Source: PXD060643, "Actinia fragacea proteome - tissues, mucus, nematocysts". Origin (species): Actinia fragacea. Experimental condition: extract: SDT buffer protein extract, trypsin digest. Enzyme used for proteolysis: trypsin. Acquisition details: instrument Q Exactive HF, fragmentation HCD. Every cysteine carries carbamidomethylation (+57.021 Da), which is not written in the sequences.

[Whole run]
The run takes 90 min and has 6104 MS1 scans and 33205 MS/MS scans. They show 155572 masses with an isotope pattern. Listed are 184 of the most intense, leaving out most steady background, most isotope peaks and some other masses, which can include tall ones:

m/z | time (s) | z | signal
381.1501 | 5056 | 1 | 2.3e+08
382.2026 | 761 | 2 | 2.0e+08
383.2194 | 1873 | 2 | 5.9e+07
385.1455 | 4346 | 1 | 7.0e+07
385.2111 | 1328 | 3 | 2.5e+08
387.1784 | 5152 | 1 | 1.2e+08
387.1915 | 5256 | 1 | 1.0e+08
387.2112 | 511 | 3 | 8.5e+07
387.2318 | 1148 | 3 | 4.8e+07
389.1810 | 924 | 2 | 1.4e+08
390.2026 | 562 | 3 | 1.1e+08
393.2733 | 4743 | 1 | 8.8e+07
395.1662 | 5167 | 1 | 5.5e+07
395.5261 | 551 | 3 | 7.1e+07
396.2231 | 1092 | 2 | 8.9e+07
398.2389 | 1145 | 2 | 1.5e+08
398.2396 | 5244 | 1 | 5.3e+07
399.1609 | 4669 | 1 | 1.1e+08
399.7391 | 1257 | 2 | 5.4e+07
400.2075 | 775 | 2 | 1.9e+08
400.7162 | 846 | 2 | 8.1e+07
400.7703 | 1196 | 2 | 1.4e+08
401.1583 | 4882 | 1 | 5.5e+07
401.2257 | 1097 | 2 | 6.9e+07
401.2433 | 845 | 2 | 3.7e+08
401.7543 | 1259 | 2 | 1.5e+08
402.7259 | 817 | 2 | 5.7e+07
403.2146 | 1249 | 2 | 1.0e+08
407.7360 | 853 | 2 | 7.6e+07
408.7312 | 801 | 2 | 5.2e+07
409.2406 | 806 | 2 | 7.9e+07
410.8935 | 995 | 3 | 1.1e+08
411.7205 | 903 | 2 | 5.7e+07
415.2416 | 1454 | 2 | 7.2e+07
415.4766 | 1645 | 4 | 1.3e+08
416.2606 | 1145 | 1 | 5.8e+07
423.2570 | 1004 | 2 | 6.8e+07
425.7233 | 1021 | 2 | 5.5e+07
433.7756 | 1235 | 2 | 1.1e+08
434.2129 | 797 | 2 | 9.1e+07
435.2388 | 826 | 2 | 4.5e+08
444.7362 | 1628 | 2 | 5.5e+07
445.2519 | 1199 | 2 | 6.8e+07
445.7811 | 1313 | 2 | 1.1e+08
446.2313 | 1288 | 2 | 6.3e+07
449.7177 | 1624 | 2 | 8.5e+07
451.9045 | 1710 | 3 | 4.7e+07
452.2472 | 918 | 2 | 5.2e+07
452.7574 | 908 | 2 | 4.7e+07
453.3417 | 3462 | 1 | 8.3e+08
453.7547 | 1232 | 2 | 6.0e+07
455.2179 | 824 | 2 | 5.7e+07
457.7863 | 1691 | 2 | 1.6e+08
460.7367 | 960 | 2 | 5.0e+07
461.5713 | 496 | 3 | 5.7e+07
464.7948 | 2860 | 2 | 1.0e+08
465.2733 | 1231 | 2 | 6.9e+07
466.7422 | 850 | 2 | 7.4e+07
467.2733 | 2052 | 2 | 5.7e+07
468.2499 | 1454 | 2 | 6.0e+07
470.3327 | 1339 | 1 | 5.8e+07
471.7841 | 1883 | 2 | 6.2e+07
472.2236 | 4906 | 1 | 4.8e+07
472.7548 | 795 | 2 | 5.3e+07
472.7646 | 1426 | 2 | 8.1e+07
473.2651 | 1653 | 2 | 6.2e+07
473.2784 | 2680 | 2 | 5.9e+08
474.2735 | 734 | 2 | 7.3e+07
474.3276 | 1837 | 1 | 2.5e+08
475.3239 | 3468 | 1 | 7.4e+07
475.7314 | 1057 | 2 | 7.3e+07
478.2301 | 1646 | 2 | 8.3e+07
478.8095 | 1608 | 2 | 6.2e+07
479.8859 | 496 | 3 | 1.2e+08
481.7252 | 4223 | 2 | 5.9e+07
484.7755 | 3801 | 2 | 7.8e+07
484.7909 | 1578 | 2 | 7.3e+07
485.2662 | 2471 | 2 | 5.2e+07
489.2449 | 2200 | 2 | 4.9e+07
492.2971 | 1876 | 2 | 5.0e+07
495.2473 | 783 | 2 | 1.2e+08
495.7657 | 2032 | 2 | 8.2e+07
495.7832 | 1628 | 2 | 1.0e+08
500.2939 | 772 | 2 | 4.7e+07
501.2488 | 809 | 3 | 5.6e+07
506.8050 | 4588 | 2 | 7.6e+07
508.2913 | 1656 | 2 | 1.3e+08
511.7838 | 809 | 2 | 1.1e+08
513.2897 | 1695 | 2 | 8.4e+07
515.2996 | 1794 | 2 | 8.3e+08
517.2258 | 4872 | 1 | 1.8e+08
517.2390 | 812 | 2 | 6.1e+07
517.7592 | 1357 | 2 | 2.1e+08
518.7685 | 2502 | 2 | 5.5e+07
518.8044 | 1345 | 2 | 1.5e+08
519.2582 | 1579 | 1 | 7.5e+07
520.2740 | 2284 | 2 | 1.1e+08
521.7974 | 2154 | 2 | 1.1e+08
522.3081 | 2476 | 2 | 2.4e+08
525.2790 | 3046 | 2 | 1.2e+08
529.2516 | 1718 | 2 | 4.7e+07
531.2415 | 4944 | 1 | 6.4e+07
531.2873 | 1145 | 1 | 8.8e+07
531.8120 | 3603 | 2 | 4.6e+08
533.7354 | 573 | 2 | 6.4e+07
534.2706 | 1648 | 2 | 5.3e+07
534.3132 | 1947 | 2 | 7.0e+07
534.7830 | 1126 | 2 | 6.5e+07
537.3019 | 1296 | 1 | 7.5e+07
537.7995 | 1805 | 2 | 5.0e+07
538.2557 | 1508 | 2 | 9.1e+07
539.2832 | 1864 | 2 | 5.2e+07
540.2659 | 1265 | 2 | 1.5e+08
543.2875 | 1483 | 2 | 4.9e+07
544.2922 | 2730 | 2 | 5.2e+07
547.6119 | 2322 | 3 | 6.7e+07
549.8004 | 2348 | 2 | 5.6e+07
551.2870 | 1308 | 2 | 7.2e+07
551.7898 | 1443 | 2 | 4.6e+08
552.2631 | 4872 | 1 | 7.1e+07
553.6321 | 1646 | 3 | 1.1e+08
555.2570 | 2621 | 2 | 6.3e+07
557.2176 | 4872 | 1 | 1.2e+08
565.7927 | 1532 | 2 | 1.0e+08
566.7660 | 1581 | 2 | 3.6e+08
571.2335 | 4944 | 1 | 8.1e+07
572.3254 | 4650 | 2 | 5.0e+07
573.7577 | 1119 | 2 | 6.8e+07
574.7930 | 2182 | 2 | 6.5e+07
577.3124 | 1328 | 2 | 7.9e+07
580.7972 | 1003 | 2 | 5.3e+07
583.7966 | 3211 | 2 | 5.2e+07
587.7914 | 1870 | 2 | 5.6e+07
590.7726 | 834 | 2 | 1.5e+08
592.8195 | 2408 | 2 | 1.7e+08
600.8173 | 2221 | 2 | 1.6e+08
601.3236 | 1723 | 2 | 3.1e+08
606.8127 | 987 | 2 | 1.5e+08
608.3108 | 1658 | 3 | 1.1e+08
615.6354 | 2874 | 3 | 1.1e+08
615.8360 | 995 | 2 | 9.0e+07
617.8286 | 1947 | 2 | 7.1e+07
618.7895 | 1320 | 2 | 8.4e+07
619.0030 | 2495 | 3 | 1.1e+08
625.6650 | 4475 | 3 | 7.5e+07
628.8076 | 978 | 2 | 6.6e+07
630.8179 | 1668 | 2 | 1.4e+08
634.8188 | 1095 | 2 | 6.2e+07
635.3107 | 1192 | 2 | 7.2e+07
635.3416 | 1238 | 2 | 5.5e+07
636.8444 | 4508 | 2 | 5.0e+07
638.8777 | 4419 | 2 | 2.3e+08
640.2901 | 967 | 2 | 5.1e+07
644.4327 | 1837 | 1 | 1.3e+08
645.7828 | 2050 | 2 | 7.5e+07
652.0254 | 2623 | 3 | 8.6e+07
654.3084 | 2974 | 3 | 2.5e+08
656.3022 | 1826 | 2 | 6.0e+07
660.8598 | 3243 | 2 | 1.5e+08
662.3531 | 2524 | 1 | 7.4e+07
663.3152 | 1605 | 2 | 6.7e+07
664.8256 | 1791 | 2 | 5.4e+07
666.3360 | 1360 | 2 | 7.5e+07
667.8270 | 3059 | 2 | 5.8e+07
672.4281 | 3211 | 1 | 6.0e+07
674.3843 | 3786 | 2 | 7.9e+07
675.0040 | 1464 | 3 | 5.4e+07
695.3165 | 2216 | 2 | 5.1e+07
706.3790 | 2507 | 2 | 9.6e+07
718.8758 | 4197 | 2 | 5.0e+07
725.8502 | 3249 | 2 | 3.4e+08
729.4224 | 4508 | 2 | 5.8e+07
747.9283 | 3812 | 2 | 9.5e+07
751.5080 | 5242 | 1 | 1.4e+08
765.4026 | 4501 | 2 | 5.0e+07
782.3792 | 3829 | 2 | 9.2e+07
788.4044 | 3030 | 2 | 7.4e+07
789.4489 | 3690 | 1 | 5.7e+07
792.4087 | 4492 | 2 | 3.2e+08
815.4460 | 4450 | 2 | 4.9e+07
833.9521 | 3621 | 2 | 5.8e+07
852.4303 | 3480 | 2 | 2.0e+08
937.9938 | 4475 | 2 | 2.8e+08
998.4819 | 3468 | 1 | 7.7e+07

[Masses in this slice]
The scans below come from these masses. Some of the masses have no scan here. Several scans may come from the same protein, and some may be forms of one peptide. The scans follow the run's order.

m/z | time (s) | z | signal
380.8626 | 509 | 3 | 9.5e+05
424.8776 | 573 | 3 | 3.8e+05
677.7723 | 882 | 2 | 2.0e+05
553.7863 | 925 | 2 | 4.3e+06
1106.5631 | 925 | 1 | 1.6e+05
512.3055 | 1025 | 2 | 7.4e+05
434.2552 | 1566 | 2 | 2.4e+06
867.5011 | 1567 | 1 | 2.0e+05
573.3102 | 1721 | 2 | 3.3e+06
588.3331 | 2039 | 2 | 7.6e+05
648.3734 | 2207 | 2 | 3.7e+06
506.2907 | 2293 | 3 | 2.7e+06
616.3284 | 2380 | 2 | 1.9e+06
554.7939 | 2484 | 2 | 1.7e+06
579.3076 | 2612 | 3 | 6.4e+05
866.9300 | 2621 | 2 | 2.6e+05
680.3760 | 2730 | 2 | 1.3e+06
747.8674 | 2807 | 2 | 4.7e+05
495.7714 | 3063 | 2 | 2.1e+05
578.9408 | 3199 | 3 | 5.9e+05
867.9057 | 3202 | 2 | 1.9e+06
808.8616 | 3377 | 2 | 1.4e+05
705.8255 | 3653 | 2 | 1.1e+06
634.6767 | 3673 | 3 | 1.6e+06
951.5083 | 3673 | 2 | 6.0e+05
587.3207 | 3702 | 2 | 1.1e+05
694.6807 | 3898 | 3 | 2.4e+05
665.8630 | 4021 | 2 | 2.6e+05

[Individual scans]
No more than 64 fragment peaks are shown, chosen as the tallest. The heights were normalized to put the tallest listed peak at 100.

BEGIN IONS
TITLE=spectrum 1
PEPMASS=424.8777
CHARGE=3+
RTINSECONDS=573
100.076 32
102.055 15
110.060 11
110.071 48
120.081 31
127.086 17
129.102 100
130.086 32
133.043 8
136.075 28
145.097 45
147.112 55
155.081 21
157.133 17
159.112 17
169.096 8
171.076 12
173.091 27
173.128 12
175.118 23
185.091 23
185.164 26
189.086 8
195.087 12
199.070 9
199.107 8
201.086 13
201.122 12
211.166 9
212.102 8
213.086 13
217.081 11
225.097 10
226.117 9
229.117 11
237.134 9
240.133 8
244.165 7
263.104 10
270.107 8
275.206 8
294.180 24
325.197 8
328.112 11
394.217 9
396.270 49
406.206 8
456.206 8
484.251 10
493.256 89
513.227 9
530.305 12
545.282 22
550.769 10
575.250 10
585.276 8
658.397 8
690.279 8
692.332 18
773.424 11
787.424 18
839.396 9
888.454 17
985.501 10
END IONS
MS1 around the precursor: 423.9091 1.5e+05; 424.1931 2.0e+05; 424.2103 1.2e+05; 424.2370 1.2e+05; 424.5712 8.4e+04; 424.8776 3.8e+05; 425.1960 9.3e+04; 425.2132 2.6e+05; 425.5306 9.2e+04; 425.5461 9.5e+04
Call: ATDPDDKHVFK
Conf.: firm
Protein: Collagen alpha-1(XII) chain-like isoform X1 (LOC116294037, A0A6P8HM18, Actinia tenebrosa)
Assignments: 129.102 = y(1)-H2O | 493.256 = y(8)++ | 147.112 = y(1) | 110.071 = Imm-H | 145.097 = a(2) | 130.086 = y(1)-NH3 | 120.081 = Imm-F | 173.091 = b(2) | 294.180 = y(2) | 155.081 = b(2)-H2O | 692.332 = PDDKHV internal | 888.454 = y(7) | 530.305 = y(4) | 328.112 = DPD internal | 773.424 = y(6) | 985.501 = y(8) | 550.769 = y(9)++ | 484.251 = y(8)-H2O++ | 456.206 = PDDK internal | 270.107 = b(3)-H2O | 658.397 = y(5)

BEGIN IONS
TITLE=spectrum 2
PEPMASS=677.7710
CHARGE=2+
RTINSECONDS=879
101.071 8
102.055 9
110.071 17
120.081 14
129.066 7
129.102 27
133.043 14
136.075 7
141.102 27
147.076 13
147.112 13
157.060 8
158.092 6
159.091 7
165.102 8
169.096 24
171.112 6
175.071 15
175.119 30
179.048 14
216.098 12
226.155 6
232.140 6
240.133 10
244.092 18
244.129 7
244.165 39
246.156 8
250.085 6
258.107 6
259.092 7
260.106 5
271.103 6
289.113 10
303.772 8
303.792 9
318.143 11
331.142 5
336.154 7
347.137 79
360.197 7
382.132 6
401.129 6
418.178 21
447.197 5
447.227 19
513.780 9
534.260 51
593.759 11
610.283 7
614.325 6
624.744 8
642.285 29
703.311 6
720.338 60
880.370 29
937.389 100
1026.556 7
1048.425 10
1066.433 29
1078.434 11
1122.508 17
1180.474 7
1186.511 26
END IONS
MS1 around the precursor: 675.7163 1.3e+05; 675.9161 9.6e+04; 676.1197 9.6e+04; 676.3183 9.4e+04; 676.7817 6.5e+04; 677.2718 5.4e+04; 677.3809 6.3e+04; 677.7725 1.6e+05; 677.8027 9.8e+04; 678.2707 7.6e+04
Call: SSNEGCWSSNAR
Conf.: firm
Protein: Methionine--tRNA ligase, cytoplasmic (LOC116307821, A0A6P8J327, Actinia tenebrosa)
Assignments: 937.389 = y(8) | 720.338 = y(6) | 534.260 = y(5) | 175.119 = y(1) | 880.370 = y(7) | 1066.433 = y(9) | 447.227 = y(4) | 244.092 = NE internal | 175.071 = b(2) | 133.043 = Imm-C(cam) | 147.076 = a(2) | 216.098 = NE-CO internal | 289.113 = b(3) | 1048.425 = y(9)-H2O | 102.055 = Imm-E | 246.156 = y(2) | 157.060 = b(2)-H2O | 159.091 = Imm-W | 1180.474 = y(10) | 360.197 = y(3) | 158.092 = y(1)-NH3 | 271.103 = b(3)-H2O | 703.311 = y(6)-NH3 | 401.129 = b(4)-NH3

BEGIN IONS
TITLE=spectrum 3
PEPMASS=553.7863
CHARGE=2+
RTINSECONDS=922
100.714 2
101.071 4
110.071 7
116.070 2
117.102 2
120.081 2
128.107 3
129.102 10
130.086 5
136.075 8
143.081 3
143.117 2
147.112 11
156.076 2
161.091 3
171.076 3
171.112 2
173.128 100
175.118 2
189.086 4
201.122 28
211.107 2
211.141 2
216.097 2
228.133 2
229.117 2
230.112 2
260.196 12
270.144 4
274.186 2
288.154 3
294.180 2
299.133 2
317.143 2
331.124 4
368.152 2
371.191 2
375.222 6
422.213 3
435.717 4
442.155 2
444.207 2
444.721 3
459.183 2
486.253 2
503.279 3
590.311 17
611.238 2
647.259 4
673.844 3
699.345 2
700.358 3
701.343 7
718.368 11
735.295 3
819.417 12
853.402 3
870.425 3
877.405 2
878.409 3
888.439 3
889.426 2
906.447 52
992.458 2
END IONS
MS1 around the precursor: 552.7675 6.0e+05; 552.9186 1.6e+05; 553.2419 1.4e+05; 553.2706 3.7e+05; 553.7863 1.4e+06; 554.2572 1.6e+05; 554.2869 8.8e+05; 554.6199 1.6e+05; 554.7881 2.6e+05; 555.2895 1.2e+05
Call: SLSTQSQDLK
Conf.: firm
Protein: Uncharacterized protein LOC116289999 (LOC116289999, A0A6P8HJQ9, Actinia tenebrosa)
Assignments: 173.128 = a(2) | 906.447 = y(8) | 201.122 = b(2) | 590.311 = y(5) | 260.196 = y(2) | 819.417 = y(7) | 718.368 = y(6) | 147.112 = y(1) | 129.102 = y(1)-H2O | 701.343 = y(6)-NH3 | 375.222 = y(3) | 130.086 = y(1)-NH3 | 101.071 = Imm-Q | 331.124 = SQD internal | 270.144 = b(3)-H2O | 189.086 = ST internal | 171.076 = ST-H2O internal | 161.091 = ST-CO internal | 288.154 = b(3) | 888.439 = y(8)-H2O | 700.358 = y(6)-H2O | 503.279 = y(4) | 444.721 = y(8)-H2O++ | 459.183 = QSQD internal | 299.133 = STQ-H2O internal | 889.426 = y(8)-NH3 | 317.143 = STQ internal | 230.112 = TQ internal | 216.097 = QS internal | 371.191 = b(4)-H2O | 486.253 = y(4)-NH3 | 444.207 = SQDL internal | 229.117 = DL internal

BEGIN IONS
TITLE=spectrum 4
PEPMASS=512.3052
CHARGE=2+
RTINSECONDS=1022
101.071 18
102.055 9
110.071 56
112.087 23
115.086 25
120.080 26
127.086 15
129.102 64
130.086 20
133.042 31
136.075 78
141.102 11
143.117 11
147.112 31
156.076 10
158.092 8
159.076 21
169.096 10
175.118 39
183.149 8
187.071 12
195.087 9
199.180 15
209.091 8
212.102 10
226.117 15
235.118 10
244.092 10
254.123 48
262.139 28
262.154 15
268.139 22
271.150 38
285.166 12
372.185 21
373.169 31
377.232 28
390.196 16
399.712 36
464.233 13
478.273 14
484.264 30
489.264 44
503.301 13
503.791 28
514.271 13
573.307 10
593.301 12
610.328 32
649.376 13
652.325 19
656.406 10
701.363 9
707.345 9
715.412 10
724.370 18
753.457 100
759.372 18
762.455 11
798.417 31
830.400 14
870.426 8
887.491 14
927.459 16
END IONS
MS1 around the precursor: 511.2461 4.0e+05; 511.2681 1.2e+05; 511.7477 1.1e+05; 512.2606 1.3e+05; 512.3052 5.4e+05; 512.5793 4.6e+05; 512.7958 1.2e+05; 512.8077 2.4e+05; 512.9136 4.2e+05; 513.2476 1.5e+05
Call: NRPPLALSR
Conf.: firm
Protein: 60S ribosomal protein L18-like (LOC116304908, A0A6P8IWZ8, Actinia tenebrosa)
Assignments: 753.457 = y(7) | 254.123 = b(2)-NH3 | 175.118 = y(1) | 271.150 = b(2) | 377.232 = y(7)++ | 503.791 = parent-NH3++ | 112.087 = Imm-R-NH3 | 503.301 = parent-H2O++ | 649.376 = b(6) | 762.455 = b(7) | 656.406 = y(6) | 158.092 = y(1)-NH3
Further peaks fit a co-eluting peptide: QRPIDNCYVQDK/3 at m/z 512.58, with 147.112 = y(1) | 262.139 = y(2) | 285.166 = b(2) | 390.196 = y(3) | 489.264 = y(4) | 610.328 = b(5) | 652.325 = y(5) | 724.370 = b(6)

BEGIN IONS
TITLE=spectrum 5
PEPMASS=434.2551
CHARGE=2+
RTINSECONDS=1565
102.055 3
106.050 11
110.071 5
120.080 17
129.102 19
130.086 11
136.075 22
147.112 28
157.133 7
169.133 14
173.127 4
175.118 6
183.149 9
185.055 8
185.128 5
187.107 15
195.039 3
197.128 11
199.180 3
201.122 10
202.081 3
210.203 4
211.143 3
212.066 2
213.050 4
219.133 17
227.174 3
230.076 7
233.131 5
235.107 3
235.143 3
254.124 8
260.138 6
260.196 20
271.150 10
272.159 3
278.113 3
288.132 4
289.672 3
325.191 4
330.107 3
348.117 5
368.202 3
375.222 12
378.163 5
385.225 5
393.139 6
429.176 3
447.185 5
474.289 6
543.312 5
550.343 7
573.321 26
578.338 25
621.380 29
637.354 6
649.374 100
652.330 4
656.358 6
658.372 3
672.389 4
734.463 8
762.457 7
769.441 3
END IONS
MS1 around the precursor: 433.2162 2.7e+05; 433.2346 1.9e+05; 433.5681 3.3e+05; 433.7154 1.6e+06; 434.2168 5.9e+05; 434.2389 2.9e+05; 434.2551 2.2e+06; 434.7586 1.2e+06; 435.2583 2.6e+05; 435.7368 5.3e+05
Compared with scan 4, the neutral mass is about 156.10 Da lighter. The peaks in common include scan 4's b(2), b(6) and b(7).
Call: NRPPLALS
Conf.: firm
Protein: 60S ribosomal protein L18-like (LOC116304908, A0A6P8IWZ8, Actinia tenebrosa)
Assignments: 649.374 = b(6) | 621.380 = a(6) | 578.338 = b(5) | 219.133 = y(2) | 106.050 = y(1) | 201.122 = y(2)-H2O | 271.150 = b(2) | 734.463 = a(7) | 254.124 = b(2)-NH3 | 762.457 = b(7) | 550.343 = a(5) | 233.131 = b(4)++ | 325.191 = b(6)++ | 289.672 = b(5)++ | 368.202 = b(3) | 272.159 = y(3)-H2O

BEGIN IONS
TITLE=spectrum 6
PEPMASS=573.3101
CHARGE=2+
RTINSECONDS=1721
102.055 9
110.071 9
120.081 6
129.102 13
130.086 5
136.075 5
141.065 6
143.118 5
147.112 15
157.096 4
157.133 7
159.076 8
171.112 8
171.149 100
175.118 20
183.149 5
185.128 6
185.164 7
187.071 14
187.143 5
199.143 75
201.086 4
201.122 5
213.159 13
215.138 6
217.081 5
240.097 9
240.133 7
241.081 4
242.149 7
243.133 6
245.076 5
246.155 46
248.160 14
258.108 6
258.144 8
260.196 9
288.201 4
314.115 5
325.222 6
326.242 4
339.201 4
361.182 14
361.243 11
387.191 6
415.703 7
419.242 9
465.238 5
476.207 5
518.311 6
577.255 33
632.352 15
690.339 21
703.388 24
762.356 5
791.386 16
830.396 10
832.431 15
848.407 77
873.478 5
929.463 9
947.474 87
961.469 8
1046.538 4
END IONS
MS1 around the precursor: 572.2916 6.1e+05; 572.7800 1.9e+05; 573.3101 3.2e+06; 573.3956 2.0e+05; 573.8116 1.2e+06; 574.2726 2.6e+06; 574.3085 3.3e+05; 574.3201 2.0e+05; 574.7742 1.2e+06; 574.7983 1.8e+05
Call: VVVGTITDDAR
Conf.: firm
Protein: 60S ribosomal protein L18-like (LOC116304908, A0A6P8IWZ8, Actinia tenebrosa)
Assignments: 171.149 = a(2) | 947.474 = y(9) | 848.407 = y(8) | 199.143 = b(2) | 246.155 = y(2) | 577.255 = y(5) | 690.339 = y(6) | 175.118 = y(1) | 791.386 = y(7) | 361.182 = y(3) | 187.071 = DA internal | 129.102 = VG-CO internal | 830.396 = y(8)-H2O | 929.463 = y(9)-H2O | 258.144 = VGT internal | 159.076 = GT internal | 415.703 = y(8)-H2O++ | 240.133 = VGT-H2O internal | 215.138 = TI internal | 387.191 = y(7)-H2O++ | 141.065 = GT-H2O internal | 217.081 = TD internal | 476.207 = y(4) | 187.143 = TI-CO internal | 465.238 = y(9)-H2O++ | 1046.538 = y(10) | 157.096 = VG internal

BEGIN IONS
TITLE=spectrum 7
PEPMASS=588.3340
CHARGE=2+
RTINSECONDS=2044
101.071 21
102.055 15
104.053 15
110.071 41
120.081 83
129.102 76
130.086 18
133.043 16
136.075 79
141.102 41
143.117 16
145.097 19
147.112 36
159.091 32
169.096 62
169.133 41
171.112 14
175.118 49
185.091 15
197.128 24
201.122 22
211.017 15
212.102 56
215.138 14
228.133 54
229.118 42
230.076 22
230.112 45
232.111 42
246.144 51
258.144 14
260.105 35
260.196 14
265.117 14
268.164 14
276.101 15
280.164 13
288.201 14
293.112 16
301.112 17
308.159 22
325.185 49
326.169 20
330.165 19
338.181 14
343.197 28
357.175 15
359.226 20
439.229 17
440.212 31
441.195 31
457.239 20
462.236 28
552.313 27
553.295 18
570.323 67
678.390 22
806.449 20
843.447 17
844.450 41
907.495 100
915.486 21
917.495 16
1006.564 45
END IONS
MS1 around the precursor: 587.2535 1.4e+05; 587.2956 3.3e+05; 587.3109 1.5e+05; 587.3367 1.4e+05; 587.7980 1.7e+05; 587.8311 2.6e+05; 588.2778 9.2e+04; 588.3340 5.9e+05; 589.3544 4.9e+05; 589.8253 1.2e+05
Call: APVTQNLYIR as its M+1 isotope
Conf.: firm
Protein: 60S ribosomal protein L18-like (LOC116304908, A0A6P8IWZ8, Actinia tenebrosa)
Assignments: 907.495 = y(7) | 136.075 = Imm-Y | 169.096 = b(2) | 175.118 = y(1) | 1006.564 = y(8) | 141.102 = a(2) | 552.313 = y(9)++ | 678.390 = y(5) | 101.071 = Imm-Q | 457.239 = TQNL internal | 806.449 = y(6) | 268.164 = b(3) | 288.201 = y(2)

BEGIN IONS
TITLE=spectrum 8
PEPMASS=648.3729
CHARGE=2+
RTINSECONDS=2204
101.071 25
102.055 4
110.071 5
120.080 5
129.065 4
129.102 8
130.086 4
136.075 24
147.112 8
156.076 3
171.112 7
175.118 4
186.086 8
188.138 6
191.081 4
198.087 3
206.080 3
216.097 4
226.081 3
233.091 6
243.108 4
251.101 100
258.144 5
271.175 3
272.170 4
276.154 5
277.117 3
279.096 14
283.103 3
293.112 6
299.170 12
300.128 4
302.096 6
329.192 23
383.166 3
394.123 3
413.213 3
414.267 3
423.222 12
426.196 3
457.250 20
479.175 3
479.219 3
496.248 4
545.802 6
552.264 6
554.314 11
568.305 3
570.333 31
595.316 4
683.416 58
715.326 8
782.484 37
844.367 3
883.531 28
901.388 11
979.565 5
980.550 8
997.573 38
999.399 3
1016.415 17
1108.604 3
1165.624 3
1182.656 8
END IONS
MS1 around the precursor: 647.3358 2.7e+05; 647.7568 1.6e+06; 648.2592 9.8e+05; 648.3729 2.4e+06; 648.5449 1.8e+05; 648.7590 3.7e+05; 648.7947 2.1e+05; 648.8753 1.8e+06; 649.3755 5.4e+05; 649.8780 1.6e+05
Call: LGQNTVLLQGPR
Conf.: firm
Protein: 60S ribosomal protein L18-like (LOC116304908, A0A6P8IWZ8, Actinia tenebrosa)
Assignments: 683.416 = y(6) | 997.573 = y(9) | 782.484 = y(7) | 570.333 = y(5) | 883.531 = y(8) | 101.071 = Imm-Q | 329.192 = y(3) | 457.250 = y(4) | 299.170 = b(3) | 554.314 = y(10)-H2O++ | 980.550 = y(9)-NH3 | 1182.656 = y(11) | 186.086 = GQ internal | 171.112 = b(2) | 979.565 = y(9)-H2O | 272.170 = y(2) | 243.108 = QN internal | 300.128 = GQN internal | 175.118 = y(1) | 216.097 = NT internal | 595.316 = b(6)-H2O | 496.248 = b(5)-H2O | 271.175 = a(3) | 413.213 = b(4) | 1165.624 = y(11)-NH3 | 1108.604 = y(10)-NH3 | 198.087 = NT-H2O internal

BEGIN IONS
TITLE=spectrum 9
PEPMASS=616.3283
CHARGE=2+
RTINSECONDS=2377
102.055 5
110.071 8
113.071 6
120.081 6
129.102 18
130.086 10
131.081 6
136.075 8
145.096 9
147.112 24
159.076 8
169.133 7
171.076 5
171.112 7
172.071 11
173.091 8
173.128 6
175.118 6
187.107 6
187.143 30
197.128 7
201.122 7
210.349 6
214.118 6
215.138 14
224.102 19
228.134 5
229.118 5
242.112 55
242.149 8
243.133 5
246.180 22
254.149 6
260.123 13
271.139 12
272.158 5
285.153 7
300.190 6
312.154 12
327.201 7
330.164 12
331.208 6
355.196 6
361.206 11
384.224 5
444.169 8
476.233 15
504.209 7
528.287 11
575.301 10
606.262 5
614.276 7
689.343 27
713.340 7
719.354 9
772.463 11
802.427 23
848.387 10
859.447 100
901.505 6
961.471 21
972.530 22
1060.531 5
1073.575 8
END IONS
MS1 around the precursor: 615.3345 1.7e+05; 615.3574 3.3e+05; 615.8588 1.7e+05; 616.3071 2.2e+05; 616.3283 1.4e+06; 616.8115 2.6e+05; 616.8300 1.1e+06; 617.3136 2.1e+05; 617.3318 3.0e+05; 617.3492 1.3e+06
Call: ASTLGLNVDDVK
Conf.: firm
Protein: Uncharacterized protein LOC116289999 (LOC116289999, A0A6P8HJQ9, Actinia tenebrosa)
Assignments: 859.447 = y(8) | 242.112 = b(3)-H2O | 187.143 = TL-CO internal | 689.343 = y(6) | 147.112 = y(1) | 802.427 = y(7) | 246.180 = y(2) | 972.530 = y(9) | 129.102 = y(1)-H2O | 476.233 = y(4) | 215.138 = TL internal | 260.123 = b(3) | 528.287 = y(10)-H2O++ | 361.206 = y(3) | 575.301 = y(5) | 130.086 = y(1)-NH3 | 444.169 = NVDD internal | 1073.575 = y(10) | 159.076 = b(2) | 197.128 = TL-H2O internal | 171.112 = LG internal | 285.153 = GLN internal | 327.201 = LNV internal | 355.196 = b(4)-H2O | 214.118 = NV internal | 254.149 = TLG-H2O internal | 131.081 = a(2) | 272.158 = TLG internal | 384.224 = GLNV internal | 228.134 = LN internal

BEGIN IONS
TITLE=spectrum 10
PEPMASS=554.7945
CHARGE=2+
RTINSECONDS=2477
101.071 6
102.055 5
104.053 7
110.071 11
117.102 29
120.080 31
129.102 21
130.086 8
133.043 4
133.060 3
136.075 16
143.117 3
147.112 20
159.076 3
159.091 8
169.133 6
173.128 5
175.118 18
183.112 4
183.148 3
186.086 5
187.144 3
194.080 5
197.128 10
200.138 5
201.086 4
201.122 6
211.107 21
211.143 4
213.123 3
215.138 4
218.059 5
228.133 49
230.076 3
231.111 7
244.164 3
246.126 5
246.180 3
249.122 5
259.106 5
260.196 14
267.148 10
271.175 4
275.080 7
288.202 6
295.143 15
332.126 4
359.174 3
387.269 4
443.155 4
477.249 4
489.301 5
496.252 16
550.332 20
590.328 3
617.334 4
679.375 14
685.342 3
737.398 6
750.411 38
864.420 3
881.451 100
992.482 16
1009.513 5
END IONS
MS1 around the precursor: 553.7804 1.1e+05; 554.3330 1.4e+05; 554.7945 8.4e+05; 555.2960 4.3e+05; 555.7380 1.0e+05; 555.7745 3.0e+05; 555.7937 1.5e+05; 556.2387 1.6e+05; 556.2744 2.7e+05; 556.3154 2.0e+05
Call: VQMAEYVLR
Conf.: firm
Protein: Uncharacterized protein LOC116289999 (LOC116289999, A0A6P8HJQ9, Actinia tenebrosa)
Assignments: 881.451 = y(7) | 228.133 = b(2) | 750.411 = y(6) | 211.107 = b(2)-NH3 | 550.332 = y(4) | 175.118 = y(1) | 136.075 = Imm-Y | 496.252 = y(8)-H2O++ | 992.482 = y(8)-NH3 | 679.375 = y(5) | 104.053 = Imm-M | 101.071 = Imm-Q | 288.202 = y(2) | 102.055 = Imm-E | 1009.513 = y(8) | 200.138 = a(2) | 201.086 = AE internal | 387.269 = y(3) | 332.126 = MAE internal | 271.175 = y(2)-NH3 | 864.420 = y(7)-NH3 | 359.174 = b(3)

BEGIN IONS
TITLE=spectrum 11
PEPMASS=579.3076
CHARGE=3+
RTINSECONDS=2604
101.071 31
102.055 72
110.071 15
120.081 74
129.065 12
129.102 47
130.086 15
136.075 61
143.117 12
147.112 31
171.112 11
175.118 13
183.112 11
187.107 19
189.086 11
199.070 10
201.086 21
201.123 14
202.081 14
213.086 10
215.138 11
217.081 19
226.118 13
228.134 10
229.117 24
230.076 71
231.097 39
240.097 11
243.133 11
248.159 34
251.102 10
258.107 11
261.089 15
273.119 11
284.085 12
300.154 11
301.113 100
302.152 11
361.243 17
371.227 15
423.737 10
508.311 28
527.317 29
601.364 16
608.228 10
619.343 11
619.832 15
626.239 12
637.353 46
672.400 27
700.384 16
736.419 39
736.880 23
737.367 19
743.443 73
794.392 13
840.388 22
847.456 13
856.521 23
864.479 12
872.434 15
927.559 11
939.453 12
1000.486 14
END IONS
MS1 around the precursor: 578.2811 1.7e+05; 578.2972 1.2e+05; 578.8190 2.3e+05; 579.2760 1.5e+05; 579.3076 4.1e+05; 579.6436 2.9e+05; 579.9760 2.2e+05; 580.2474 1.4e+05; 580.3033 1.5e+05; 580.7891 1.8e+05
Call: KIEGVSEEQVEFLTK
Conf.: firm
Protein: Uncharacterized protein LOC116289999 (LOC116289999, A0A6P8HJQ9, Actinia tenebrosa)
Assignments: 120.081 = Imm-F | 102.055 = Imm-E | 129.102 = y(1)-H2O | 637.353 = y(5) | 736.419 = y(6) | 248.159 = y(2) | 147.112 = y(1) | 101.071 = Imm-Q | 527.317 = b(5) | 508.311 = y(4) | 361.243 = y(3) | 130.086 = y(1)-NH3 | 872.434 = b(8) | 371.227 = b(3) | 1000.486 = b(9) | 847.456 = y(7)-NH3 | 864.479 = y(7) | 619.343 = y(5)-H2O | 300.154 = IEG internal | 423.737 = y(7)-H2O++

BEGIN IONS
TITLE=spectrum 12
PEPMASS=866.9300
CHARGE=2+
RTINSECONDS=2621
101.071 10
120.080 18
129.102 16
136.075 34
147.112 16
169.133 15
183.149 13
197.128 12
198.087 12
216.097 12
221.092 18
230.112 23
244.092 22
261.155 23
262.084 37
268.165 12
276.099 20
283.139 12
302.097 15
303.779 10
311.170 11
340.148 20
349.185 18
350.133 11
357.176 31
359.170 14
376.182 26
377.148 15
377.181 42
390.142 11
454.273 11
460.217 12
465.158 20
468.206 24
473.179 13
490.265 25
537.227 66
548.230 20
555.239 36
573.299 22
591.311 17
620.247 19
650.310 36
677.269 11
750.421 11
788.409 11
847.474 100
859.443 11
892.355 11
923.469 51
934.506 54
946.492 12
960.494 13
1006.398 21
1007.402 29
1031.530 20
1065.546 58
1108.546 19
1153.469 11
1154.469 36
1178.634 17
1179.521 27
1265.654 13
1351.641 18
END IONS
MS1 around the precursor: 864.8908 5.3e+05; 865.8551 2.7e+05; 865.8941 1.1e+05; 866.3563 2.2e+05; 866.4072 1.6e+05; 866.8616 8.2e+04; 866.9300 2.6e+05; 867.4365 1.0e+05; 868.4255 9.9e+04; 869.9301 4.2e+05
Call: QVEQ(-17.03)SIMSPPAQGIHK
Conf.: speculative
Protein: Polyadenylate-binding protein 2-B-like (LOC116297830, A0A6P8I9Y2, Actinia tenebrosa), if the peptide is right
Assignments: 847.474 = y(8) | 537.227 = b(5)-H2O | 1065.546 = y(10) | 934.506 = y(9) | 650.310 = b(6)-H2O | 555.239 = b(5) | 357.176 = b(3) | 468.206 = b(4) | 340.148 = b(3)-NH3 | 1178.634 = y(11) | 129.102 = y(1)-H2O | 147.112 = y(1) | 1265.654 = y(12) | 750.421 = y(7) | 454.273 = y(4) | 101.071 = a(1)

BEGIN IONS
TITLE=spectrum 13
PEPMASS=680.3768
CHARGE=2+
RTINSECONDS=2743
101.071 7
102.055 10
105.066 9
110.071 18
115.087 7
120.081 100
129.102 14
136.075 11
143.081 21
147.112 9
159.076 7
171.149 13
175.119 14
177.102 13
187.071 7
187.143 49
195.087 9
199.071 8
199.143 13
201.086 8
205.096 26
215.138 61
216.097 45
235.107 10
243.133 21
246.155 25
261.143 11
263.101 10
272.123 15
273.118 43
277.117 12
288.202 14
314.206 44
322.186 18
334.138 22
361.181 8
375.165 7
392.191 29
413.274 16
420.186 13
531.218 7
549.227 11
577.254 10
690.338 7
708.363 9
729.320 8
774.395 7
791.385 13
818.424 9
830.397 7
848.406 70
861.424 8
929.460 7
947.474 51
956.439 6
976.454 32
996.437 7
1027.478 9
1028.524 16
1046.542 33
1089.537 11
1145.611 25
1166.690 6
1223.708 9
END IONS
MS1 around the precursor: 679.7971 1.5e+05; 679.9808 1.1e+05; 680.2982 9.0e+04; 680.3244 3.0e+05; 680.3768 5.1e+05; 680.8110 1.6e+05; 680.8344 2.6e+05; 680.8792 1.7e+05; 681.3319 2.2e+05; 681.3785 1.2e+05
Against scan 6, this peptide measures about 214.13 Da heavier. Shared peaks include that scan's y(2), y(3), y(5), y(6), y(7), y(8), y(9) and y(10). Moved by the same mass: that scan's b(2) to 413.274 (b(4) here).
Call: TIVVVGTITDDAR
Conf.: firm
Protein: 60S ribosomal protein L18-like (LOC116304908, A0A6P8IWZ8, Actinia tenebrosa)
Assignments: 848.406 = y(8) | 215.138 = b(2) | 947.474 = y(9) | 187.143 = a(2) | 314.206 = b(3) | 1046.542 = y(10) | 1145.611 = y(11) | 246.155 = y(2) | 413.274 = b(4) | 1028.524 = y(10)-H2O | 175.119 = y(1) | 791.385 = y(7) | 577.254 = y(5) | 361.181 = y(3) | 690.338 = y(6) | 929.460 = y(9)-H2O | 830.397 = y(8)-H2O

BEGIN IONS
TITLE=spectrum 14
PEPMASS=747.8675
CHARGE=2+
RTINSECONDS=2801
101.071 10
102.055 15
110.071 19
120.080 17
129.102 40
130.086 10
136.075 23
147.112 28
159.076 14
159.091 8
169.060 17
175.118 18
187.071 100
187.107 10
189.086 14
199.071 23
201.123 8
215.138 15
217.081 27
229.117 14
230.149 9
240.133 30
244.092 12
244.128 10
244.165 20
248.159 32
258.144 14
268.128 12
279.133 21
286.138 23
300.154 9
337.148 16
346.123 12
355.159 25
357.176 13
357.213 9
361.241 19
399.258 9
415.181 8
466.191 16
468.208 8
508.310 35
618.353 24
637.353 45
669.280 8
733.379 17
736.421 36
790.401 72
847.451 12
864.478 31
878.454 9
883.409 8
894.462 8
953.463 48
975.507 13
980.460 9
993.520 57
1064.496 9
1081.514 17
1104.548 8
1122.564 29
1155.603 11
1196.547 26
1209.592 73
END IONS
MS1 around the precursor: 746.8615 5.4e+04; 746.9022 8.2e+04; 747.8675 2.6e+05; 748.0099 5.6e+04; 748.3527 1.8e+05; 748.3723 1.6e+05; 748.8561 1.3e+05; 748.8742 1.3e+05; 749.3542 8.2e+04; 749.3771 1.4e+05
Compared with scan 11, the neutral mass is about 241.18 Da lighter. The peaks in common include that scan's y(1), y(2), y(3), y(4), y(5), y(6) and y(7). Shifted by that mass: scan 11's b(5) to 286.138 (b(3) here).
Call: EGVSEEQVEFLTK
Conf.: firm
Protein: Uncharacterized protein LOC116289999 (LOC116289999, A0A6P8HJQ9, Actinia tenebrosa)
Assignments: 187.071 = b(2) | 1209.592 = y(10) | 993.520 = y(8) | 637.353 = y(5) | 129.102 = y(1)-H2O | 736.421 = y(6) | 508.310 = y(4) | 248.159 = y(2) | 864.478 = y(7) | 1122.564 = y(9) | 147.112 = y(1) | 217.081 = SE internal | 355.159 = b(4)-H2O | 199.071 = SE-H2O internal | 286.138 = b(3) | 361.241 = y(3) | 120.080 = Imm-F | 169.060 = b(2)-H2O | 102.055 = a(1) | 215.138 = LT internal | 159.076 = a(2) | 258.144 = a(3) | 189.086 = SE-CO internal | 229.117 = VE internal | 357.176 = EQV internal | 975.507 = y(8)-H2O | 847.451 = y(7)-NH3 | 346.123 = SEE internal | 268.128 = b(3)-H2O | 130.086 = y(1)-NH3 | 187.107 = VS internal | 101.071 = Imm-Q | 244.128 = GVS internal | 230.149 = y(2)-H2O | 201.123 = VE-CO internal | 1104.548 = y(9)-H2O

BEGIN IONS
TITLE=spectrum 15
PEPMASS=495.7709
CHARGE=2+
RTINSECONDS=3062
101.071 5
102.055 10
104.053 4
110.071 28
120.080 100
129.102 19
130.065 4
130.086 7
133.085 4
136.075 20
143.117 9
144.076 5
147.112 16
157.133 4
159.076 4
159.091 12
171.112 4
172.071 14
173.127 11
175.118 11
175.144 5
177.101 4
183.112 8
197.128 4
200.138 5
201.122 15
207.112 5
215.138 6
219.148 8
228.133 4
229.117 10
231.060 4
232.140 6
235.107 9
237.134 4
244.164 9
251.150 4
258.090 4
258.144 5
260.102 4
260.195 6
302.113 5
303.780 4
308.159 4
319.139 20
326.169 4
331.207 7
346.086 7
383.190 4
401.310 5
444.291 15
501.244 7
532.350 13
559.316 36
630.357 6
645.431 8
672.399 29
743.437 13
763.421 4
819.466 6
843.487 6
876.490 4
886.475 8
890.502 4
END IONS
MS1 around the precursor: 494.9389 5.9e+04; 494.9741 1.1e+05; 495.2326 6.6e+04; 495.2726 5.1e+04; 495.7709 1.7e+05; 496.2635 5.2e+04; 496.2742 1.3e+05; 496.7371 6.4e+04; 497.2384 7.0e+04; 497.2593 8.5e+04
Call: NGFIDLVGR
Conf.: firm
Protein: Cysteine synthase 1 (LOC116306710, A0A6P8J5B4, Actinia tenebrosa)
Assignments: 120.080 = Imm-F | 559.316 = y(5) | 672.399 = y(6) | 319.139 = b(3) | 201.122 = ID-CO internal | 444.291 = y(4) | 172.071 = b(2) | 175.118 = y(1) | 229.117 = ID internal | 331.207 = y(3) | 819.466 = y(7) | 232.140 = y(2) | 302.113 = b(3)-NH3 | 144.076 = a(2) | 876.490 = y(8)

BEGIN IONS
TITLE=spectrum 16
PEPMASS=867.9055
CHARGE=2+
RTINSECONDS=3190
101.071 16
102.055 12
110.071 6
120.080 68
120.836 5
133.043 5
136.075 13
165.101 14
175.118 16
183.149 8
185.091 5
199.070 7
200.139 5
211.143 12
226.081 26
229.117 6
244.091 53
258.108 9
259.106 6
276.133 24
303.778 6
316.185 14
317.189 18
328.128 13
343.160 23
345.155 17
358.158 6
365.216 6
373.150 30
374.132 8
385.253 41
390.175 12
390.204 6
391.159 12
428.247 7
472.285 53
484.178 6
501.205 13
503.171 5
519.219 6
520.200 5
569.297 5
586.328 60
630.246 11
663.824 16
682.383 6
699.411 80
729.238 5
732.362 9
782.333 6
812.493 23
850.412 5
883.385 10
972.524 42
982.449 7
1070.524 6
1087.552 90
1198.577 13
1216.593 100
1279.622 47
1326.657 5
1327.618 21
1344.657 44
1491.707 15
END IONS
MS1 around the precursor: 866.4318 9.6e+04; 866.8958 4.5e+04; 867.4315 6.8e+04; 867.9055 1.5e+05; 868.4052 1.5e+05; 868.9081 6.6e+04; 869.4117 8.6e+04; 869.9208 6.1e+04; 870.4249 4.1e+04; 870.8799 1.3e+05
Call: ENFQEDCILNSPLR
Conf.: firm
Protein: Uncharacterized protein LOC116289999 (LOC116289999, A0A6P8HJQ9, Actinia tenebrosa)
Assignments: 1216.593 = y(10) | 1087.552 = y(9) | 699.411 = y(6) | 120.080 = Imm-F | 586.328 = y(5) | 472.285 = y(4) | 244.091 = b(2) | 1344.657 = y(11) | 972.524 = y(8) | 385.253 = y(3) | 373.150 = b(3)-H2O | 226.081 = b(2)-H2O | 276.133 = FQ internal | 812.493 = y(7) | 1327.618 = y(11)-NH3 | 101.071 = Imm-Q | 175.118 = y(1) | 663.824 = y(11)-H2O++ | 1491.707 = y(12) | 1198.577 = y(10)-H2O | 501.205 = b(4)-H2O | 391.159 = b(3) | 102.055 = a(1) | 211.143 = PL internal | 390.175 = NFQ internal | 630.246 = b(5)-H2O | 258.108 = QE internal | 374.132 = b(3)-NH3 | 183.149 = PL-CO internal | 428.247 = ILNS internal | 1070.524 = y(9)-NH3 | 519.219 = b(4) | 682.383 = y(6)-NH3 | 520.200 = FQED internal | 569.297 = y(5)-NH3 | 185.091 = SP internal | 133.043 = Imm-C(cam)

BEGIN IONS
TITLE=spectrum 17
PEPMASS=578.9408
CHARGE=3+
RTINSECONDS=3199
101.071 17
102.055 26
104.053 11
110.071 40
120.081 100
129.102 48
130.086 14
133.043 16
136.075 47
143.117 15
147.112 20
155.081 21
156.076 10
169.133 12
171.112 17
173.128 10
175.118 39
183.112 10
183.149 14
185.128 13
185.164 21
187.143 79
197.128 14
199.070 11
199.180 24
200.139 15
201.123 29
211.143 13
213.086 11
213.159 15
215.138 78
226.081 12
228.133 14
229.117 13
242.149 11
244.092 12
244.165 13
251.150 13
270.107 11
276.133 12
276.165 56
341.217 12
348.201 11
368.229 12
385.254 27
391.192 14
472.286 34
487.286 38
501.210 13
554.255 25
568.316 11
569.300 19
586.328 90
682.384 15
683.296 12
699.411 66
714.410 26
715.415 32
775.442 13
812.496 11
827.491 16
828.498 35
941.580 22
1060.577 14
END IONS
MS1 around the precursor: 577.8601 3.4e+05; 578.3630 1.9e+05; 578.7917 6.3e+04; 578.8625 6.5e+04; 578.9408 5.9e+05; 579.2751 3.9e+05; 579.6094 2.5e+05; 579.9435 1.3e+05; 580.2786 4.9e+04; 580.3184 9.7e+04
Same neutral mass as scan 16, at another charge and at about the same time. Shared peaks include scan 16's b(2), y(1), y(3), y(4), y(5), y(6) and y(7).
Call: ENFQEDCILNSPLR
Conf.: firm
Protein: Uncharacterized protein LOC116289999 (LOC116289999, A0A6P8HJQ9, Actinia tenebrosa)
Assignments: 120.081 = Imm-F | 586.328 = y(5) | 699.411 = y(6) | 175.118 = y(1) | 472.286 = y(4) | 385.254 = y(3) | 102.055 = a(1) | 569.300 = y(5)-NH3 | 101.071 = Imm-Q | 133.043 = Imm-C(cam) | 682.384 = y(6)-NH3 | 228.133 = y(4)-NH3++ | 501.210 = b(4)-H2O | 244.092 = b(2) | 341.217 = ILN internal | 226.081 = b(2)-H2O | 368.229 = y(3)-NH3 | 812.496 = y(7) | 568.316 = y(5)-H2O

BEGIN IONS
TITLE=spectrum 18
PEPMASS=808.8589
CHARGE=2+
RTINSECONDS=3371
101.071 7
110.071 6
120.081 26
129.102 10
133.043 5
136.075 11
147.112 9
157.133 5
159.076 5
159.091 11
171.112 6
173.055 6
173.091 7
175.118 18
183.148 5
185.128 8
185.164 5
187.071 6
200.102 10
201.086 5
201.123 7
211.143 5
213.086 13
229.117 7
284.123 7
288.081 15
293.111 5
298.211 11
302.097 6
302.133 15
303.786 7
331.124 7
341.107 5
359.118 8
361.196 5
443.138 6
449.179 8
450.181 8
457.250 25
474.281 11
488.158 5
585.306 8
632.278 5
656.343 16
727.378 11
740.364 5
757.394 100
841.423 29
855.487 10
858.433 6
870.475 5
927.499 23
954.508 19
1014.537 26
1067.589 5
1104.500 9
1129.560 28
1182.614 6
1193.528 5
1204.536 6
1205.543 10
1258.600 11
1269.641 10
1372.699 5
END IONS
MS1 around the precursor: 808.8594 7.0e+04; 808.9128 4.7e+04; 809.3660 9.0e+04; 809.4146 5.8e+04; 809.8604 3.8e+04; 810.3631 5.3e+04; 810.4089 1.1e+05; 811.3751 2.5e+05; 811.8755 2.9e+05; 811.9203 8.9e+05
Call: GDDAEDSGIPADIWR
Conf.: firm
Protein: Methionine--tRNA ligase, cytoplasmic (LOC116307821, A0A6P8J327, Actinia tenebrosa)
Assignments: 757.394 = y(6) | 1129.560 = y(10) | 1014.537 = y(9) | 457.250 = y(3)-NH3 | 927.499 = y(8) | 175.118 = y(1) | 288.081 = b(3) | 474.281 = y(3) | 159.091 = Imm-W | 1258.600 = y(11) | 359.118 = b(4) | 229.117 = DI internal | 284.123 = PAD internal | 331.124 = a(4) | 173.091 = AE-CO internal | 201.123 = DI-CO internal | 187.071 = DA internal | 302.097 = DDA internal | 173.055 = b(2) | 171.112 = GI internal | 361.196 = y(2) | 159.076 = DA-CO internal | 183.148 = IP-CO internal | 488.158 = b(5) | 870.475 = y(7) | 211.143 = IP internal | 201.086 = AE internal | 740.364 = y(6)-NH3 | 341.107 = b(4)-H2O

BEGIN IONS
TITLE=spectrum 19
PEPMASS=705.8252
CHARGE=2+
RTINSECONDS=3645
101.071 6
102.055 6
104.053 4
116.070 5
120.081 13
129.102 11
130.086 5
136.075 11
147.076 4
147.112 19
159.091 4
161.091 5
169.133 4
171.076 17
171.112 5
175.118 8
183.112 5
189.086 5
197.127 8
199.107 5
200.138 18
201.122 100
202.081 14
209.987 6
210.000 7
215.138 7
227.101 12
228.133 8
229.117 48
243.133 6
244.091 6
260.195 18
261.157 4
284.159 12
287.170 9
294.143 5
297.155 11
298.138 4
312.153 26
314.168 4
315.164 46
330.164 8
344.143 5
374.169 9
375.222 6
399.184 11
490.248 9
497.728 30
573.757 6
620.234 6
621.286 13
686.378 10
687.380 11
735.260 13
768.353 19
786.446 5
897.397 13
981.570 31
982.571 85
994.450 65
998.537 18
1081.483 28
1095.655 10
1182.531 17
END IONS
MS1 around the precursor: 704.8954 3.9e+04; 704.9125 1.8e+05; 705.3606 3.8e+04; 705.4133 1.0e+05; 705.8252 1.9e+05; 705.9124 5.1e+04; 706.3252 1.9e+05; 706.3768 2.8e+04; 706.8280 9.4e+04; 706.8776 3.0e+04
Call: DLTSPEFMDDLK
Conf.: firm
Protein: Uncharacterized protein LOC116289999 (LOC116289999, A0A6P8HJQ9, Actinia tenebrosa)
Assignments: 201.122 = a(2) | 994.450 = y(8) | 229.117 = b(2) | 497.728 = y(8)++ | 1081.483 = y(9) | 312.153 = b(3)-H2O | 768.353 = y(6) | 147.112 = y(1) | 260.195 = y(2) | 1182.531 = y(10) | 171.076 = TS-H2O internal | 120.081 = Imm-F | 735.260 = PEFMDD internal | 621.286 = y(5) | 897.397 = y(7) | 227.101 = PE internal | 129.102 = y(1)-H2O | 399.184 = b(4)-H2O | 490.248 = y(4) | 374.169 = PEF internal | 330.164 = b(3) | 197.127 = LT-H2O internal | 215.138 = LT internal | 375.222 = y(3) | 102.055 = Imm-E | 620.234 = PEFMD internal | 189.086 = TS internal | 161.091 = TS-CO internal | 130.086 = y(1)-NH3 | 344.143 = DDL internal | 199.107 = PE-CO internal | 104.053 = Imm-M

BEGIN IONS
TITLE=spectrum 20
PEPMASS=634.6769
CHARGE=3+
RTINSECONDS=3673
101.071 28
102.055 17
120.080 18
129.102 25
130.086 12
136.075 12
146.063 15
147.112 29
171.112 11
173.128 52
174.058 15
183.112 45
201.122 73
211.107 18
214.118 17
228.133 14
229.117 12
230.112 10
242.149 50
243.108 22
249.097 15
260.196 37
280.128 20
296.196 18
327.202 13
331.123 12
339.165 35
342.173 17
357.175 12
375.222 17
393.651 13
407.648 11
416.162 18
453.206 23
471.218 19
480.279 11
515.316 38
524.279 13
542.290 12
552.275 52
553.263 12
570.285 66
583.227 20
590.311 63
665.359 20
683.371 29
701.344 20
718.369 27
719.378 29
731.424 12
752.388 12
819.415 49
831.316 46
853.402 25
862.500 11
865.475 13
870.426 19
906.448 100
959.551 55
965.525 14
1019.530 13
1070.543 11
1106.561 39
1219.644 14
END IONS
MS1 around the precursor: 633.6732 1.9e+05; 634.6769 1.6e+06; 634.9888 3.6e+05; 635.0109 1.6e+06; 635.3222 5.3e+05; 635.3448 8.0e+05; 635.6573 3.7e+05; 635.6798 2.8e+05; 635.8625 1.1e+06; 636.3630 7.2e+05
Compared with scan 3, this peptide measures about 795.45 Da heavier. The peaks in common include that scan's y(1), y(2), y(3), y(5), y(6), y(7) and y(8).
Call: EVQNVILSLSTQSQDLK
Conf.: firm
Protein: Uncharacterized protein LOC116289999 (LOC116289999, A0A6P8HJQ9, Actinia tenebrosa)
Assignments: 906.448 = y(8) | 201.122 = a(2) | 570.285 = b(5) | 590.311 = y(5) | 552.275 = b(5)-H2O | 819.415 = y(7) | 1106.561 = y(10) | 260.196 = y(2) | 339.165 = b(3)-H2O | 147.112 = y(1) | 683.371 = b(6) | 101.071 = Imm-Q | 718.369 = y(6) | 129.102 = y(1)-H2O | 453.206 = b(4)-H2O | 243.108 = QN internal | 665.359 = b(6)-H2O | 701.344 = y(6)-NH3 | 471.218 = b(4) | 211.107 = b(2)-H2O | 342.173 = VQN internal | 375.222 = y(3) | 102.055 = a(1) | 214.118 = NV internal | 228.133 = VQ internal | 1219.644 = y(11) | 1019.530 = y(9) | 327.202 = NVI internal | 865.475 = b(8)-H2O | 542.290 = a(5) | 357.175 = b(3) | 553.263 = b(5)-NH3 | 229.117 = b(2) | 331.123 = SQD internal | 130.086 = y(1)-NH3 | 230.112 = TQ internal

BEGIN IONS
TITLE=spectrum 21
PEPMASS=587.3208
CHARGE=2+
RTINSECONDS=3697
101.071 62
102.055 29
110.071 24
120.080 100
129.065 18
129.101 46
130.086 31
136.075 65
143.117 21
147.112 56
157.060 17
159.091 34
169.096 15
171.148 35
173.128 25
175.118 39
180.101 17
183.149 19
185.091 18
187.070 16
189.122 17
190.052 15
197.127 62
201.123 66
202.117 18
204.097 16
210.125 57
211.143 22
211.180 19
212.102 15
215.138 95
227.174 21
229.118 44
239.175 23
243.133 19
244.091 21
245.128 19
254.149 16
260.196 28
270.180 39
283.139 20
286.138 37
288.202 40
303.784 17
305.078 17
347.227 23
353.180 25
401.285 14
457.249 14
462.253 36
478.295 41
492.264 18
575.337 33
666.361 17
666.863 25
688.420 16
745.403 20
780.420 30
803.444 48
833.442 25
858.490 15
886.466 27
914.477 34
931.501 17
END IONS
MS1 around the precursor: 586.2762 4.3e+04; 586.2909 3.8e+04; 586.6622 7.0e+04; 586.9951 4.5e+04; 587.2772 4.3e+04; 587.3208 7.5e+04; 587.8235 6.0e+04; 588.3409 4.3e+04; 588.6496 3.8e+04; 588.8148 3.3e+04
Call: EIQDLIDSLK
Conf.: firm
Protein: Microtubule-actin cross-linking factor 1-like (LOC116304392, A0A6P8IUX8, Actinia tenebrosa)
Assignments: 215.138 = a(2) | 101.071 = Imm-Q | 147.112 = y(1) | 803.444 = y(7) | 129.101 = y(1)-H2O | 462.253 = y(4) | 914.477 = y(8)-NH3 | 575.337 = y(5) | 130.086 = y(1)-NH3 | 102.055 = a(1) | 260.196 = y(2) | 353.180 = b(3)-H2O | 347.227 = y(3) | 243.133 = b(2) | 931.501 = y(8) | 688.420 = y(6) | 457.249 = y(8)-H2O++

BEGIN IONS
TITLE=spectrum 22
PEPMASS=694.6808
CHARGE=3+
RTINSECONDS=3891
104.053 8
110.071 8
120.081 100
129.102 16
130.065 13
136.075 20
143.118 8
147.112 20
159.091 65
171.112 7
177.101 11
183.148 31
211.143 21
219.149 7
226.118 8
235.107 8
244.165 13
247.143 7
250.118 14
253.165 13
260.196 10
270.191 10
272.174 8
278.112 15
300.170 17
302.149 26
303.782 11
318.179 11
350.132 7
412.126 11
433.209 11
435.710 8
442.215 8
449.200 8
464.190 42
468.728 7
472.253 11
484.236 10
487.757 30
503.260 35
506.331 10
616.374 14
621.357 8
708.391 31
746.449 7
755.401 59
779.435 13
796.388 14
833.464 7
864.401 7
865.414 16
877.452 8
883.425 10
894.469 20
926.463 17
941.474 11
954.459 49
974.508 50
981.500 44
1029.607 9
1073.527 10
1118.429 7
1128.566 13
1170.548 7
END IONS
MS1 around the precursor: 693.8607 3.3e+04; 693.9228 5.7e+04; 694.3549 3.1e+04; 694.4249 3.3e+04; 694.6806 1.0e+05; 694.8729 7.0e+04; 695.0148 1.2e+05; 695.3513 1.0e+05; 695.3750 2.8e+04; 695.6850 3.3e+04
Call: IRPEGQDSAFSWSDFVLK
Conf.: firm
Protein: Methionine--tRNA ligase, cytoplasmic (LOC116307821, A0A6P8J327, Actinia tenebrosa)
Assignments: 120.081 = Imm-F | 159.091 = Imm-W | 954.459 = b(9) | 981.500 = y(8) | 708.391 = y(6) | 147.112 = y(1) | 894.469 = y(7) | 926.463 = a(9) | 865.414 = b(8)-H2O | 129.102 = y(1)-H2O | 796.388 = b(7) | 1128.566 = y(9) | 253.165 = b(2)-NH3 | 433.209 = b(8)-H2O++ | 270.191 = b(2) | 883.425 = b(8) | 260.196 = y(2) | 506.331 = y(4) | 442.215 = b(8)++ | 621.357 = y(5) | 449.200 = SDFV internal | 235.107 = FS internal | 219.149 = FV-CO internal | 468.728 = b(9)-H2O++ | 247.143 = FV internal | 350.132 = SDF internal | 1170.548 = b(11)-H2O

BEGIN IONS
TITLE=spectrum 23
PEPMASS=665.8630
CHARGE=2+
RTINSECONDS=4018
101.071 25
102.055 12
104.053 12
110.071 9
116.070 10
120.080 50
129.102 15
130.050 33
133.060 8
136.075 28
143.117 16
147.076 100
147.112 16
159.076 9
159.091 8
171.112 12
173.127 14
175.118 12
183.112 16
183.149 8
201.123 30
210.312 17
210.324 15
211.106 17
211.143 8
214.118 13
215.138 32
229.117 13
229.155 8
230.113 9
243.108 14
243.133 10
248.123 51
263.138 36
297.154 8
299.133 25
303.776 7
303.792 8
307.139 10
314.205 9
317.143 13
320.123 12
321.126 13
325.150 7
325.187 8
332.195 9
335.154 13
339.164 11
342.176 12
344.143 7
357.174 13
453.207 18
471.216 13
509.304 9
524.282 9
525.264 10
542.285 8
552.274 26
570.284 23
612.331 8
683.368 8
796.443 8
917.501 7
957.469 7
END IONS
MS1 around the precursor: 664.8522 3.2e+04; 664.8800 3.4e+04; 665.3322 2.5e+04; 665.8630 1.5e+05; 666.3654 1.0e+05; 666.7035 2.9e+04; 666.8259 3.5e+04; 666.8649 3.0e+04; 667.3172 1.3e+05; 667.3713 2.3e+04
Relative to scan 20, this peptide measures about 571.30 Da lighter. Shared peaks include that scan's b(2), b(3), b(4), b(5) and b(6). Shifted by that mass: that scan's y(6) to 147.076 (y(1) here), y(7) to 248.123 (y(2) here), y(8) to 335.154 (y(3) here).
Call: EVQNVILSLSTQ
Conf.: firm
Protein: Uncharacterized protein LOC116289999 (LOC116289999, A0A6P8HJQ9, Actinia tenebrosa)
Assignments: 147.076 = y(1) | 248.123 = y(2) | 130.050 = y(1)-NH3 | 201.123 = a(2) | 552.274 = b(5)-H2O | 101.071 = Imm-Q | 570.284 = b(5) | 453.207 = b(4)-H2O | 211.106 = b(2)-H2O | 357.174 = b(3) | 317.143 = y(3)-H2O | 471.216 = b(4) | 229.117 = b(2) | 335.154 = y(3) | 102.055 = a(1) | 342.176 = VQN internal | 339.164 = b(3)-H2O | 230.113 = y(2)-H2O | 314.205 = ILS internal | 683.368 = b(6)

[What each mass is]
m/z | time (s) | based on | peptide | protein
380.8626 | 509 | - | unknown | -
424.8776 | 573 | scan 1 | ATDPDDKHVFK | Collagen alpha-1(XII) chain-like isoform X1 (A0A6P8HM18)
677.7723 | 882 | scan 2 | SSNEGCWSSNAR | Methionine--tRNA ligase, cytoplasmic (A0A6P8J327)
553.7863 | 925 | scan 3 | SLSTQSQDLK | Uncharacterized protein LOC116289999 (A0A6P8HJQ9)
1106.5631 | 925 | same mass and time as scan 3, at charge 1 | SLSTQSQDLK | Uncharacterized protein LOC116289999 (A0A6P8HJQ9)
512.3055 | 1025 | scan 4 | NRPPLALSR | 60S ribosomal protein L18-like (A0A6P8IWZ8)
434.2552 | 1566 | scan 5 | NRPPLALS | 60S ribosomal protein L18-like (A0A6P8IWZ8)
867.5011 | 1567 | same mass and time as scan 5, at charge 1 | NRPPLALS | 60S ribosomal protein L18-like (A0A6P8IWZ8)
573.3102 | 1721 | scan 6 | VVVGTITDDAR | 60S ribosomal protein L18-like (A0A6P8IWZ8)
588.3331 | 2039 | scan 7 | APVTQNLYIR as its M+1 isotope | 60S ribosomal protein L18-like (A0A6P8IWZ8)
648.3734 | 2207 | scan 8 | LGQNTVLLQGPR | 60S ribosomal protein L18-like (A0A6P8IWZ8)
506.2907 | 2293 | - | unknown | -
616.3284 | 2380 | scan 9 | ASTLGLNVDDVK | Uncharacterized protein LOC116289999 (A0A6P8HJQ9)
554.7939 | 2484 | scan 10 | VQMAEYVLR | Uncharacterized protein LOC116289999 (A0A6P8HJQ9)
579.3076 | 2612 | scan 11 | KIEGVSEEQVEFLTK | Uncharacterized protein LOC116289999 (A0A6P8HJQ9)
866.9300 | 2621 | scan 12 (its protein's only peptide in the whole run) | QVEQ(-17.03)SIMSPPAQGIHK (only a guess) | Polyadenylate-binding protein 2-B-like (A0A6P8I9Y2), if the peptide is right (rests on one peptide)
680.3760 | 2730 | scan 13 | TIVVVGTITDDAR | 60S ribosomal protein L18-like (A0A6P8IWZ8)
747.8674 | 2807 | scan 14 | EGVSEEQVEFLTK | Uncharacterized protein LOC116289999 (A0A6P8HJQ9)
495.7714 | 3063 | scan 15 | NGFIDLVGR | Cysteine synthase 1 (A0A6P8J5B4)
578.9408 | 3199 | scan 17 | ENFQEDCILNSPLR | Uncharacterized protein LOC116289999 (A0A6P8HJQ9)
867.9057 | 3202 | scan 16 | ENFQEDCILNSPLR | Uncharacterized protein LOC116289999 (A0A6P8HJQ9)
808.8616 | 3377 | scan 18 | GDDAEDSGIPADIWR | Methionine--tRNA ligase, cytoplasmic (A0A6P8J327)
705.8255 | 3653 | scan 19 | DLTSPEFMDDLK | Uncharacterized protein LOC116289999 (A0A6P8HJQ9)
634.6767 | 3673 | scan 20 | EVQNVILSLSTQSQDLK | Uncharacterized protein LOC116289999 (A0A6P8HJQ9)
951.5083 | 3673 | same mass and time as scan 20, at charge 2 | EVQNVILSLSTQSQDLK | Uncharacterized protein LOC116289999 (A0A6P8HJQ9)
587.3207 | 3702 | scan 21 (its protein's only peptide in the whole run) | EIQDLIDSLK | Microtubule-actin cross-linking factor 1-like (A0A6P8IUX8) (rests on one peptide)
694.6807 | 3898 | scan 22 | IRPEGQDSAFSWSDFVLK | Methionine--tRNA ligase, cytoplasmic (A0A6P8J327)
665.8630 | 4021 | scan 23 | EVQNVILSLSTQ | Uncharacterized protein LOC116289999 (A0A6P8HJQ9)

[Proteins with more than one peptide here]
- Scans 2, 18 and 22: 3 peptides of Methionine--tRNA ligase, cytoplasmic (LOC116307821, A0A6P8J327, Actinia tenebrosa). These scans cover residues 515-526, 651-665 and 671-688 of its 890 residues.
- Scans 3, 9, 10, 11, 14, 16, 17, 19, 20 and 23: 9 peptides of Uncharacterized protein LOC116289999 (LOC116289999, A0A6P8HJQ9, Actinia tenebrosa). These scans cover residues 58-86, 133-141, 193-206, 226-240 and 272-283 of its 287 residues.
- Scans 4, 5, 6, 7, 8 and 13: 6 peptides of 60S ribosomal protein L18-like (LOC116304908, A0A6P8IWZ8, Actinia tenebrosa). These scans cover residues 17-26, 57-65, 79-91 and 132-143 of its 188 residues.